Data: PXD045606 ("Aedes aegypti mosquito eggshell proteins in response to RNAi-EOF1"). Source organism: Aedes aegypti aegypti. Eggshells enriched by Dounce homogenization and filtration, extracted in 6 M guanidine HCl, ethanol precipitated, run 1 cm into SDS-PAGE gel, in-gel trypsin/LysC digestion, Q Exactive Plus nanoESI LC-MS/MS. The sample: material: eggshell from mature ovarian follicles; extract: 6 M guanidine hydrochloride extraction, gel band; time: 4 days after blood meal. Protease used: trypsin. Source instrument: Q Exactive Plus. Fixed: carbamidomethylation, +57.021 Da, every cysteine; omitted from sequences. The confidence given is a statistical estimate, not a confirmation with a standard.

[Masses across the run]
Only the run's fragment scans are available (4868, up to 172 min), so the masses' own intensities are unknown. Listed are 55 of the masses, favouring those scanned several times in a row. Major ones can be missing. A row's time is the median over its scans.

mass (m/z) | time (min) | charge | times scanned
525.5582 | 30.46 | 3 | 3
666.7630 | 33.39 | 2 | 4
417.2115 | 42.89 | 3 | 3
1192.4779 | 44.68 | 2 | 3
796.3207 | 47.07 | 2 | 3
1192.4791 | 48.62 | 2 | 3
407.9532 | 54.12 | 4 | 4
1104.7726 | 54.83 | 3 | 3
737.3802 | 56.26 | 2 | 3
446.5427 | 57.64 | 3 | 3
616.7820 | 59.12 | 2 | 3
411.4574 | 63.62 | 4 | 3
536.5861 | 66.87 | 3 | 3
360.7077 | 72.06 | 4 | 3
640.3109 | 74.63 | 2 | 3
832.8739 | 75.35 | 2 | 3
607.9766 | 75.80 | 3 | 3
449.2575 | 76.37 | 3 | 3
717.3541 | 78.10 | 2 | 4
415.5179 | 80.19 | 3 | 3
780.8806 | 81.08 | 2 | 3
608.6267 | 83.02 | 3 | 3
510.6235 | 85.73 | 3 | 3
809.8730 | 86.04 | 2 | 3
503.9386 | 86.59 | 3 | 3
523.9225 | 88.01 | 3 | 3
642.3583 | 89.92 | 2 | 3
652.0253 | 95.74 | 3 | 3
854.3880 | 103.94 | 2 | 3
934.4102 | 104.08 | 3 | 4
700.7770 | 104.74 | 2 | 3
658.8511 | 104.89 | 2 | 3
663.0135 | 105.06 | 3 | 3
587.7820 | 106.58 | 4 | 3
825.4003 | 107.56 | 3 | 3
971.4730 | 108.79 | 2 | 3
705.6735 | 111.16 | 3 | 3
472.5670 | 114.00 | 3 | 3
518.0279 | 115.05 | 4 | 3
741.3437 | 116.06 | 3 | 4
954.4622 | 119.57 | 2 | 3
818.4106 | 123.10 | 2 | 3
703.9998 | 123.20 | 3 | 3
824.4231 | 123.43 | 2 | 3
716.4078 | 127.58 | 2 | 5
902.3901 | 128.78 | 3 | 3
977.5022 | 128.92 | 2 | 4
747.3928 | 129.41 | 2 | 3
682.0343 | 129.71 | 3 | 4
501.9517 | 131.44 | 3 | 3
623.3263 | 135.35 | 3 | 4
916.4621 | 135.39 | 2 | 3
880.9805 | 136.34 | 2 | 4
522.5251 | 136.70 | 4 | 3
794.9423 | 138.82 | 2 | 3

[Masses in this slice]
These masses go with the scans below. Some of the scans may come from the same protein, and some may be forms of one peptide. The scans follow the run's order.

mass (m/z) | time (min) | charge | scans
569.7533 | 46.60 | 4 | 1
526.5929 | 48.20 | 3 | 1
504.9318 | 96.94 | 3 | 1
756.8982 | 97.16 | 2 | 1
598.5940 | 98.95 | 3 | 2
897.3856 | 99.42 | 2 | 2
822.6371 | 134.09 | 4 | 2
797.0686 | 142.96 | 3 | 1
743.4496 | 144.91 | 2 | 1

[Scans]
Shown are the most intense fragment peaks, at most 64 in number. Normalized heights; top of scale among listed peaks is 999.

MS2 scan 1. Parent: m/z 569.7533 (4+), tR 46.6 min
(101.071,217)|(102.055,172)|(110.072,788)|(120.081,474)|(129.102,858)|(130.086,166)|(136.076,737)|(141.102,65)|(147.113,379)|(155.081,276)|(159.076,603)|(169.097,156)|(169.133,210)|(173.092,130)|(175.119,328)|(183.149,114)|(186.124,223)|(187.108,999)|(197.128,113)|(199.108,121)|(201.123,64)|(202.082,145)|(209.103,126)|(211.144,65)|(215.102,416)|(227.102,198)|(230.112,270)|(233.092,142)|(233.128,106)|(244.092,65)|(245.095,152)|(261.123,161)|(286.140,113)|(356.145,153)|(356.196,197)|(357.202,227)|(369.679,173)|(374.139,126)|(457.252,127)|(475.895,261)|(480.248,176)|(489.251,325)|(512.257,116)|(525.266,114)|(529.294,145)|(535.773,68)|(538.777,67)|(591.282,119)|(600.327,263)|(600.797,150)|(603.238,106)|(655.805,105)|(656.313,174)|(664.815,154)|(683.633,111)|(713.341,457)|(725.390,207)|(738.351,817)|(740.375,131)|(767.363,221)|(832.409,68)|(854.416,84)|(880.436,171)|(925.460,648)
Sequence: TGAPM[Oxidation]EM[Oxidation]TPEEFGKPEHAER
Confidence: 90%
Protein: Cysteine proteinase (23687573, A0A6I8U6I1)
Fragment annotation: 738.351 (y6); 110.072 (immonium H); 159.076 (b2); 120.081 (immonium F); 713.341 (y12²⁺); 175.119 (y1); 230.112 (b3); 475.895 (y12³⁺); 369.679 (y6²⁺); 102.055 (immonium E); 664.815 (y11²⁺); 356.145 (int(PEE)); 374.139 (int(PM[Oxidation]E)); 512.257 (y4); 603.238 (b6); 655.805 (y11-H2O²⁺); 535.773 (y9²⁺)

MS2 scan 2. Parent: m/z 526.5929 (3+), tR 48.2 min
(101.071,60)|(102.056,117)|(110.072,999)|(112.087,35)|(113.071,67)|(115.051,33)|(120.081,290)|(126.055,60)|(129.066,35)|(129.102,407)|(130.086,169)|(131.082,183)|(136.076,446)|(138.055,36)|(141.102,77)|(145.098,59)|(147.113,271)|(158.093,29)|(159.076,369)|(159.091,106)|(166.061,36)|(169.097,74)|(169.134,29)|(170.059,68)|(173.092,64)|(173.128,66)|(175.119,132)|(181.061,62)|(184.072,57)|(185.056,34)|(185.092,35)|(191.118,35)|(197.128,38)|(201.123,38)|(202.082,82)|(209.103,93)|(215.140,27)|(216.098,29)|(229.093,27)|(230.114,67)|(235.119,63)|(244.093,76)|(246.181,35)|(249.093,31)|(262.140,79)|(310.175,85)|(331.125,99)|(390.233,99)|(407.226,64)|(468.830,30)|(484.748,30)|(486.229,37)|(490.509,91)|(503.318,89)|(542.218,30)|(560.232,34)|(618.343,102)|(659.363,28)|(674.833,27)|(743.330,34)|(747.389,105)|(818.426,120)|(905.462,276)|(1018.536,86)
Sequence: TGASNELSAEDLKDK
Confidence: 99%
Protein: Cysteine proteinase (23687573, A0A6I8U6I1)
Fragment annotation: 129.102 (y1-H2O); 159.076 (b2); 905.462 (y8); 147.113 (y1); 131.082 (a2); 130.086 (y1-NH3); 818.426 (y7); 102.056 (immonium E); 747.389 (y6); 618.343 (y5); 390.233 (y3); 331.125 (int(SNE)); 503.318 (y4); 1018.536 (y9); 262.140 (y2); 230.114 (b3); 560.232 (b6); 542.218 (b6-H2O); 216.098 (int(GAS)); 674.833 (y12²⁺)

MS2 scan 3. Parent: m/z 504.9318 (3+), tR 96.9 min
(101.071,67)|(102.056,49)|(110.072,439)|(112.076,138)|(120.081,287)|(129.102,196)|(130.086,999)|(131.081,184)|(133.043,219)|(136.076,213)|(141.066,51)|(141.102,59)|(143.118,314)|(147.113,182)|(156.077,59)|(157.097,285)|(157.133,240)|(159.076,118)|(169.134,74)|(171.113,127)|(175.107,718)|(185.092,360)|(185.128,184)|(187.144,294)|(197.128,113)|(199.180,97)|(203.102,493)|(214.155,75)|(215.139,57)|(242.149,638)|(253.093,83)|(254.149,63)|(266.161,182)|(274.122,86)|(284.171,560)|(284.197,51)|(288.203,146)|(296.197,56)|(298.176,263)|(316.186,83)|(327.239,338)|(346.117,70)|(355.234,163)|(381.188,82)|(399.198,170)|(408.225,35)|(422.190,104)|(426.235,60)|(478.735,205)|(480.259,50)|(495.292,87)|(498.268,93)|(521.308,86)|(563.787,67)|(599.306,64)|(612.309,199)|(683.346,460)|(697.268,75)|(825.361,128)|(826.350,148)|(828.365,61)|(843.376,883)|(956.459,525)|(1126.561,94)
Sequence: TTLAGIICANVDHK
Confidence: 99%
Protein: Uncharacterized protein (5564679, A0A1S4F7G0)
Fragment annotation: 130.086 (y1-NH3); 843.376 (y7); 175.107 (a2); 242.149 (int(LAG)); 284.171 (y2); 956.459 (y8); 203.102 (b2); 683.346 (y6); 110.072 (immonium H); 185.092 (b2-H2O); 143.118 (int(GI-CO)); 187.144 (int(TL-CO)); 298.176 (b3-H2O); 157.133 (int(LA-CO)); 133.043 (immonium C(cam)); 478.735 (y8²⁺); 612.309 (y5); 129.102 (y1-H2O); 185.128 (int(LA)); 147.113 (y1); 266.161 (y2-H2O); 399.198 (y3); 355.234 (int(LAGI)); 826.350 (y7-NH3); 825.361 (y7-H2O); 171.113 (int(GI)); 197.128 (int(TL-H2O)); 422.190 (y7²⁺); 1126.561 (y10); 498.268 (y4); 274.122 (int(IC)); 316.186 (b3); 253.093 (int(DH)); 381.188 (y3-H2O); 346.117 (int(CAN)); 563.787 (y10²⁺); 599.306 (y11²⁺); 426.235 (b5-H2O); 215.139 (int(TL)); 284.197 (int(GII)); 480.259 (y4-H2O)

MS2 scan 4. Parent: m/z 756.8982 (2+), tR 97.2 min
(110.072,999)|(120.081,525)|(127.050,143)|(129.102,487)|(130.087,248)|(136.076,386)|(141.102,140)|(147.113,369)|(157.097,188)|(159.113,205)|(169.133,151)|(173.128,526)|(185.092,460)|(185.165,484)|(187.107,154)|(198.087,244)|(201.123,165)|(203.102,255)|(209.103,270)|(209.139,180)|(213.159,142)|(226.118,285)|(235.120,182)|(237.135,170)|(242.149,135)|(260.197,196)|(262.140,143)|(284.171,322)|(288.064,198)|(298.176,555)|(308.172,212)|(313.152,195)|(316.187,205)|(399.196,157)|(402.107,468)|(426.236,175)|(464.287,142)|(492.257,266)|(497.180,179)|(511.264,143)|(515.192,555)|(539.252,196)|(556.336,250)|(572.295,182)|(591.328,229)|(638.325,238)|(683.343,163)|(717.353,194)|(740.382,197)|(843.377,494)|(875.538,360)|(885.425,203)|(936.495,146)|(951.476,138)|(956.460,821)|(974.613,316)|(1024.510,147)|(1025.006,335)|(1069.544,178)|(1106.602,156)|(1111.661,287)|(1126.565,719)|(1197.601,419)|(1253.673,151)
The same neutral mass as scan 3, at another charge and at about the same time. Shared peaks include that scan's b3, y1, y2, y3, y6, y7, y8 and y10.
Sequence: TTLAGIICANVDHK
Confidence: 99%
Protein: Uncharacterized protein (5564679, A0A1S4F7G0)
Fragment annotation: 110.072 (immonium H); 956.460 (y8); 1126.565 (y10); 298.176 (b3-H2O); 843.377 (y7); 129.102 (y1-H2O); 185.092 (b2-H2O); 1197.601 (y11); 147.113 (y1); 284.171 (y2); 203.102 (b2); 130.087 (y1-NH3); 316.187 (b3); 1069.544 (y9); 426.236 (b5-H2O); 683.343 (y6); 399.196 (y3); 242.149 (int(LAG))

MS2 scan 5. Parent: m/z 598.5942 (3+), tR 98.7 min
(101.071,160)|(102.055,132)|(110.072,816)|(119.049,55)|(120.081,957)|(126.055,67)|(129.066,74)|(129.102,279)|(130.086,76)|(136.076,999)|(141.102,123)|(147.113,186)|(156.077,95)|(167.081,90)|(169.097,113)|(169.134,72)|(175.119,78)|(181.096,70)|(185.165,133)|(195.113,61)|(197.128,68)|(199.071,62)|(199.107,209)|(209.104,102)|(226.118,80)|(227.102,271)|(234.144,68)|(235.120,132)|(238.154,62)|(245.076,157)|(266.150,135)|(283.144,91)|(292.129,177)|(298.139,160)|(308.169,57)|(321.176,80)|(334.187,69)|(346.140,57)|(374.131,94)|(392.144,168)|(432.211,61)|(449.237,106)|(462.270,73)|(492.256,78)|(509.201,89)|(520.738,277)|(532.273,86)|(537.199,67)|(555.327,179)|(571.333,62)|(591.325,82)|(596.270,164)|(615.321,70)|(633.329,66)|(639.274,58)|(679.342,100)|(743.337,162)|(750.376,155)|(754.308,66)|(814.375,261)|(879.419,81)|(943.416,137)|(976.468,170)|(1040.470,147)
Sequence: EDFYQAPEAFM[Oxidation]QSSK
Confidence: 99%
Protein: Uncharacterized protein (5564679, A0A1S4F7G0)
Fragment annotation: 136.076 (immonium Y); 120.081 (immonium F); 129.102 (y1-H2O); 520.738 (y9²⁺); 227.102 (int(PE)); 814.375 (y7); 199.107 (int(PE-CO)); 147.113 (y1); 292.129 (int(YQ)); 976.468 (y9-CH4SO); 392.144 (b3); 596.270 (y5); 743.337 (y6); 101.071 (immonium Q); 298.139 (int(APE)); 245.076 (b2); 750.376 (y7-CH4SO); 1040.470 (y9); 943.416 (y8); 102.055 (a1); 141.102 (int(AP-CO)); 169.097 (int(AP)); 449.237 (y4); 679.342 (y6-CH4SO); 374.131 (b3-H2O); 532.273 (y5-CH4SO); 879.419 (y8-CH4SO); 321.176 (y3); 130.086 (y1-NH3); 234.144 (y2); 537.199 (b4-H2O); 754.308 (b6); 432.211 (y4-NH3)

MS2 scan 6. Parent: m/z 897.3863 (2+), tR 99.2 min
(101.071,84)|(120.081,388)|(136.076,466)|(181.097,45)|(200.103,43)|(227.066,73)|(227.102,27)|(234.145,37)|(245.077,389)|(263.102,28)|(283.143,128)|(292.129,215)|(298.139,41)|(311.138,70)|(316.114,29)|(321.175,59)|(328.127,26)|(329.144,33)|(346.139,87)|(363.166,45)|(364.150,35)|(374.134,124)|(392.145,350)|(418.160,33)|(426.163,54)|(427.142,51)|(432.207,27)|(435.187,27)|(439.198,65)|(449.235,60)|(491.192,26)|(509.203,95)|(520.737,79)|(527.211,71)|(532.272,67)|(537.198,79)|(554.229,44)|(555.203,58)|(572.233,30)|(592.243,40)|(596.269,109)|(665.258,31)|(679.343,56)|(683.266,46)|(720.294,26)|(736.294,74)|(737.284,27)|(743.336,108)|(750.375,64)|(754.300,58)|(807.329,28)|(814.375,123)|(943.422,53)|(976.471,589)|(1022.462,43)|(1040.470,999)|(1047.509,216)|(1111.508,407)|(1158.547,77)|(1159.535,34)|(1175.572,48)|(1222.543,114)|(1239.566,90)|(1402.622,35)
The same neutral mass as scan 5, in a different charge state and at about the same time. Shared peaks include scan 5's y3, y4, y5, y6, y7, y8, y9 and y9²⁺.
Sequence: EDFYQAPEAFM[Oxidation]QSSK
Confidence: 99%
Protein: Uncharacterized protein (5564679, A0A1S4F7G0)
Fragment annotation: 1040.470 (y9); 976.471 (y9-CH4SO); 136.076 (immonium Y); 1111.508 (y10); 245.077 (b2); 120.081 (immonium F); 392.145 (b3); 1047.509 (y10-CH4SO); 292.129 (int(YQ)); 283.143 (int(FY-CO)); 374.134 (b3-H2O); 814.375 (y7); 1222.543 (y11-NH3); 596.269 (y5); 743.336 (y6); 1239.566 (y11); 101.071 (immonium Q); 537.198 (b4-H2O); 520.737 (y9²⁺); 736.294 (b6-H2O); 227.066 (b2-H2O); 527.211 (a4); 311.138 (int(FY)); 532.272 (y5-CH4SO); 439.198 (int(FYQ)); 750.375 (y7-CH4SO); 449.235 (y4); 321.175 (y3); 555.203 (b4); 754.300 (b6); 679.343 (y6-CH4SO); 426.163 (int(DFY)); 943.422 (y8); 1175.572 (y11-CH4SO); 683.266 (b5); 363.166 (int(YQA)); 1022.462 (y9-H2O); 200.103 (int(QA)); 298.139 (int(APE)); 592.243 (int(PEAFM[Oxidation])); 234.145 (y2); 1402.622 (y12); 364.150 (a3); 665.258 (b5-H2O); 263.102 (int(DF)); 227.102 (int(PE)); 432.207 (y4-NH3); 737.284 (b6-NH3)

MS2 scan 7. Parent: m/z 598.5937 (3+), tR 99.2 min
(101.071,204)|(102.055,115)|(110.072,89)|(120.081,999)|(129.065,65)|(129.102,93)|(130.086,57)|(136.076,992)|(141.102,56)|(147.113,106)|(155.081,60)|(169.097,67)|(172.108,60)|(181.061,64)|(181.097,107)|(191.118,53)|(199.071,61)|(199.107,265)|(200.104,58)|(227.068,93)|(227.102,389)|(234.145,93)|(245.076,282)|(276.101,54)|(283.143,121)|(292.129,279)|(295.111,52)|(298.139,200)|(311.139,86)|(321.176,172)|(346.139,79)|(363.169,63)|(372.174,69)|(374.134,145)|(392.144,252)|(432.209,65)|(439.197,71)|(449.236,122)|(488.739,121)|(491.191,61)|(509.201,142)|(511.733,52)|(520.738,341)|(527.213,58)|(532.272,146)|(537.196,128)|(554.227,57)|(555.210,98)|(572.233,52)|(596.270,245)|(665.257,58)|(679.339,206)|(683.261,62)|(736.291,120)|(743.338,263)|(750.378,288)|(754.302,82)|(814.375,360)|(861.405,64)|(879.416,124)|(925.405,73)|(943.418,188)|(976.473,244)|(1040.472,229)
Same neutral mass as scan 6, at another charge and at about the same time. The peaks in common include scan 6's y3, y4, y5, y6, y7, y8, y9 and y9²⁺.
Sequence: EDFYQAPEAFM[Oxidation]QSSK
Confidence: 99%
Protein: Uncharacterized protein (5564679, A0A1S4F7G0)
Fragment annotation: 120.081 (immonium F); 136.076 (immonium Y); 227.102 (int(PE)); 814.375 (y7); 520.738 (y9²⁺); 750.378 (y7-CH4SO); 245.076 (b2); 292.129 (int(YQ)); 199.107 (int(PE-CO)); 743.338 (y6); 392.144 (b3); 596.270 (y5); 976.473 (y9-CH4SO); 1040.472 (y9); 679.339 (y6-CH4SO); 101.071 (immonium Q); 298.139 (int(APE)); 943.418 (y8); 321.176 (y3); 532.272 (y5-CH4SO); 374.134 (b3-H2O); 537.196 (b4-H2O); 879.416 (y8-CH4SO); 449.236 (y4); 488.739 (y9-CH4SO²⁺); 283.143 (int(FY-CO)); 736.291 (b6-H2O); 102.055 (a1); 147.113 (y1); 555.210 (b4); 227.068 (b2-H2O); 129.102 (y1-H2O); 234.145 (y2); 311.139 (int(FY)); 754.302 (b6); 925.405 (y8-H2O); 439.197 (int(FYQ)); 372.174 (y6²⁺); 169.097 (int(AP)); 432.209 (y4-NH3); 363.169 (y6-H2O²⁺); 683.261 (b5); 172.108 (int(QA-CO)); 665.257 (b5-H2O); 527.213 (a4); 200.104 (int(QA)); 130.086 (y1-NH3); 554.227 (int(DFYQ)); 141.102 (int(AP-CO)); 276.101 (int(M[Oxidation]Q)); 511.733 (y9-H2O²⁺); 295.111 (int(FM[Oxidation]))

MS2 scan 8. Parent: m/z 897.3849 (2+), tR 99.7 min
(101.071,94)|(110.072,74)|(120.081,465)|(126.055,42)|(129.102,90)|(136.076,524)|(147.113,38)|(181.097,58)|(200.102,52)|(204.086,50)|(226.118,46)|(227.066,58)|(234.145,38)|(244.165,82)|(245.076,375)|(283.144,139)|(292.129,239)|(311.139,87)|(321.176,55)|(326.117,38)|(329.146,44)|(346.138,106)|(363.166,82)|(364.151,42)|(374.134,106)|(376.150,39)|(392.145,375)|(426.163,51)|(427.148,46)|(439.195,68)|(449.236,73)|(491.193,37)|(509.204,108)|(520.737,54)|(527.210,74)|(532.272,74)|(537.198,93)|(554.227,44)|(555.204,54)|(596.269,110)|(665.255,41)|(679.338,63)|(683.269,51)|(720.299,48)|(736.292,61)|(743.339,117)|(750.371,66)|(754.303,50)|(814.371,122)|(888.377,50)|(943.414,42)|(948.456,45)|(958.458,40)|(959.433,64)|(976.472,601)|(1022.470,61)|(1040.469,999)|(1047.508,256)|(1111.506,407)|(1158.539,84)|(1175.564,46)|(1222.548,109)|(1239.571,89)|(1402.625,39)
The same precursor as scan 6. The peaks in common include that scan's y6, y7, y8, y9, y9²⁺, y10, y11 and y12.
Sequence: EDFYQAPEAFM[Oxidation]QSSK
Confidence: 99%
Protein: Uncharacterized protein (5564679, A0A1S4F7G0)
Fragment annotation: 1040.469 (y9); 976.472 (y9-CH4SO); 136.076 (immonium Y); 120.081 (immonium F); 1111.506 (y10); 392.145 (b3); 245.076 (b2); 1047.508 (y10-CH4SO); 292.129 (int(YQ)); 283.144 (int(FY-CO)); 814.371 (y7); 743.339 (y6); 596.269 (y5); 1222.548 (y11-NH3); 374.134 (b3-H2O); 101.071 (immonium Q); 537.198 (b4-H2O); 129.102 (y1-H2O); 1239.571 (y11); 311.139 (int(FY)); 363.166 (int(YQA)); 527.210 (a4); 532.272 (y5-CH4SO); 449.236 (y4); 439.195 (int(FYQ)); 750.371 (y7-CH4SO); 679.338 (y6-CH4SO); 1022.470 (y9-H2O); 736.292 (b6-H2O); 227.066 (b2-H2O); 321.176 (y3); 520.737 (y9²⁺); 555.204 (b4); 200.102 (int(QA)); 683.269 (b5); 426.163 (int(DFY)); 888.377 (precursor-H2O²⁺); 754.303 (b6); 720.299 (int(PEAFM[Oxidation]Q)); 1175.564 (y11-CH4SO); 554.227 (int(DFYQ)); 364.151 (a3); 943.414 (y8); 665.255 (b5-H2O); 1402.625 (y12); 147.113 (y1); 234.145 (y2)

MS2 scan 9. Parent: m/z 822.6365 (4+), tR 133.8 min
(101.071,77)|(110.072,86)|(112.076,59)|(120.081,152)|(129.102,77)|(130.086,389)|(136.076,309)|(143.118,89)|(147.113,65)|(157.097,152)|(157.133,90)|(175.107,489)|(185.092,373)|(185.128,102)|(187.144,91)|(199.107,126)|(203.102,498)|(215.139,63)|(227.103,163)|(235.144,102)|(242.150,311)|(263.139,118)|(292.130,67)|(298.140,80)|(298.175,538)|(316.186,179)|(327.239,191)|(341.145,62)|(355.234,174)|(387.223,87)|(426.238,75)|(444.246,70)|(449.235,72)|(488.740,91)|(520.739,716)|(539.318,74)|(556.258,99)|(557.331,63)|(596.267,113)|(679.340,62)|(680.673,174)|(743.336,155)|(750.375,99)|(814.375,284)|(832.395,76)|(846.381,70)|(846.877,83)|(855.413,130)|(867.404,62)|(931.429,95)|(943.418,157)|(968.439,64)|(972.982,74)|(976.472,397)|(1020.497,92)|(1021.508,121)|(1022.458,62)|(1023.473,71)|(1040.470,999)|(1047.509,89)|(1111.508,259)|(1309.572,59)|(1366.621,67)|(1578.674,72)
Against scan 5, the neutral mass is about 1493.76 Da heavier. The peaks in common include scan 5's y1, y4, y5, y6, y7, y8, y9 and y9²⁺.
Sequence: TTLAGIICANVDHKEDFYQAPEAFM[Oxidation]QSSK
Confidence: 99%
Protein: Uncharacterized protein (5564679, A0A1S4F7G0)
Fragment annotation: 1040.470 (y9); 520.739 (y9²⁺); 298.175 (b3-H2O); 203.102 (b2); 175.107 (a2); 976.472 (y9-CH4SO); 130.086 (y1-NH3); 185.092 (b2-H2O); 242.150 (int(LAG)); 136.076 (immonium Y); 814.375 (y7); 1111.508 (y10); 316.186 (b3); 355.234 (int(LAGI)); 227.103 (int(PE)); 943.418 (y8); 743.336 (y6); 120.081 (immonium F); 199.107 (int(PE-CO)); 596.267 (y5); 185.128 (int(LA)); 750.375 (y7-CH4SO); 556.258 (y10²⁺); 187.144 (int(TL-CO)); 488.740 (y9-CH4SO²⁺); 157.133 (int(LA-CO)); 1047.509 (y10-CH4SO); 387.223 (b4); 110.072 (immonium H); 298.140 (int(APE)); 101.071 (immonium Q); 129.102 (y1-H2O); 426.238 (b5-H2O); 539.318 (b6-H2O); 449.235 (y4); 444.246 (b5); 292.130 (int(YQ)); 147.113 (y1); 215.139 (int(TL)); 557.331 (b6); 1022.458 (y9-H2O); 679.340 (y6-CH4SO); 1309.572 (y22²⁺)

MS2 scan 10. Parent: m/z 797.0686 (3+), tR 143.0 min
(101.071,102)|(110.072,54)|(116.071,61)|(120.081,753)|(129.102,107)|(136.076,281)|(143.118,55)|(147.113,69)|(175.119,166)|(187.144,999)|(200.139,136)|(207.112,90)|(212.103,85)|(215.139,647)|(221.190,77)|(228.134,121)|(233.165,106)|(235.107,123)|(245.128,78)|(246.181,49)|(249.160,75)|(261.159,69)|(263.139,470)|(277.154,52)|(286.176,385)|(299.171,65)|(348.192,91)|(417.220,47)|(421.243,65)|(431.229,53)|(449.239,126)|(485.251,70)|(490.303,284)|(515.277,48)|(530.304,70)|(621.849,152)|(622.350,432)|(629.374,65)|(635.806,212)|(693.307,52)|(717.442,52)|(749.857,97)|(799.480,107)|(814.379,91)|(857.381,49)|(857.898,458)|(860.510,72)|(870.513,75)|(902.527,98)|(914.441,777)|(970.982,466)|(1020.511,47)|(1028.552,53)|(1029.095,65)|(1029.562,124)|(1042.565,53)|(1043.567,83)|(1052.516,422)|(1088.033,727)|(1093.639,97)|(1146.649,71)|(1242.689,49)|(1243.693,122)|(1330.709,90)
Sequence: TLAYIISELDELEREEFYR
Confidence: 99%
Protein: AAEL009808-PA (AaeL_AAEL009808, Q16UR6)
Fragment annotation: 187.144 (a2); 914.441 (y14²⁺); 120.081 (immonium F); 1088.033 (y17²⁺); 215.139 (b2); 970.982 (y15²⁺); 857.898 (y13²⁺); 1052.516 (y16²⁺); 286.176 (b3); 136.076 (immonium Y); 635.806 (y9²⁺); 175.119 (y1); 449.239 (b4); 235.107 (int(AY)); 749.857 (y11²⁺); 814.379 (y12²⁺); 348.192 (int(LAY)); 207.112 (int(AY-CO)); 249.160 (int(YI-CO)); 485.251 (y3); 421.243 (a4); 431.229 (b4-H2O); 277.154 (int(YI))

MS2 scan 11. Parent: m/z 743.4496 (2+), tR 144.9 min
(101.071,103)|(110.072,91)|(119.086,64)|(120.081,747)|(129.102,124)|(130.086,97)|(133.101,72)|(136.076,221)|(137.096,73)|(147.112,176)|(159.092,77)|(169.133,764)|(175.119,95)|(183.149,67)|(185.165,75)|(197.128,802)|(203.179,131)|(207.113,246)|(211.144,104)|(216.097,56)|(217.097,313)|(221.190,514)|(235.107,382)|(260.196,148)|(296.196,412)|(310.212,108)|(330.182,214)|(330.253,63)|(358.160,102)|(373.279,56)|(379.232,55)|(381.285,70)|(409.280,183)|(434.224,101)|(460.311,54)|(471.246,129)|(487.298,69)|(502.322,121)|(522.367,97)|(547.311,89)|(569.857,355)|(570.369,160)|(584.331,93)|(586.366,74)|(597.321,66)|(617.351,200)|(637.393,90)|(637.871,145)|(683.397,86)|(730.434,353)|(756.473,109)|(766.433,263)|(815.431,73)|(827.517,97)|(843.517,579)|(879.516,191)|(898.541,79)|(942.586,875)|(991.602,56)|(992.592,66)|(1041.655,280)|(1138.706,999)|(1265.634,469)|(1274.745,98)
Sequence: FSLPVVLLDEILK
Confidence: 99%
Protein: Calcium-transporting ATPase (AaeL_AAEL006582, Q175R3)
Fragment annotation: 1138.706 (y10); 942.586 (y8); 197.128 (int(PV)); 169.133 (int(PV-CO)); 120.081 (immonium F); 843.517 (y7); 296.196 (int(PVV)); 235.107 (b2); 569.857 (y10²⁺); 730.434 (y6); 217.097 (b2-H2O); 1041.655 (y9); 207.113 (a2); 330.182 (b3-H2O); 617.351 (y5); 409.280 (int(LPVV)); 147.112 (y1); 260.196 (y2); 471.246 (int(LLDE)); 129.102 (y1-H2O); 502.322 (y4); 310.212 (int(LPV)); 211.144 (int(LP)); 358.160 (int(LDE)); 130.086 (y1-NH3); 522.367 (int(PVVLL)); 637.393 (int(PVVLLD)); 183.149 (int(LP-CO)); 373.279 (y3)

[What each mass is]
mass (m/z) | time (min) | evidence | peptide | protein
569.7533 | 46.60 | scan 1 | TGAPM[Oxidation]EM[Oxidation]TPEEFGKPEHAER | Cysteine proteinase (A0A6I8U6I1)
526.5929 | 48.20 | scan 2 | TGASNELSAEDLKDK | Cysteine proteinase (A0A6I8U6I1)
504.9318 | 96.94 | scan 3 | TTLAGIICANVDHK | Uncharacterized protein (A0A1S4F7G0)
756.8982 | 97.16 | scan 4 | TTLAGIICANVDHK | Uncharacterized protein (A0A1S4F7G0)
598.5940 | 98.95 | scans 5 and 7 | EDFYQAPEAFM[Oxidation]QSSK | Uncharacterized protein (A0A1S4F7G0)
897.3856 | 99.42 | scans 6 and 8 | EDFYQAPEAFM[Oxidation]QSSK | Uncharacterized protein (A0A1S4F7G0)
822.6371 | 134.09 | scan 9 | TTLAGIICANVDHKEDFYQAPEAFM[Oxidation]QSSK | Uncharacterized protein (A0A1S4F7G0)
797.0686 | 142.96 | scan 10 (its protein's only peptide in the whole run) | TLAYIISELDELEREEFYR | AAEL009808-PA (Q16UR6) (rests on one peptide)
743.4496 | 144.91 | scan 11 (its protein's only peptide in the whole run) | FSLPVVLLDEILK | Calcium-transporting ATPase (Q175R3) (rests on one peptide)

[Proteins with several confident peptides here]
- Scans 1 and 2: 2 peptides of Cysteine proteinase (23687573, A0A6I8U6I1). These scans cover residues 777-796 and 1214-1228 of its 1656 residues.
- Scans 3, 4, 5, 6, 7, 8 and 9: 3 peptides of Uncharacterized protein (5564679, A0A1S4F7G0). These scans cover residues 737-765 of its 788 residues.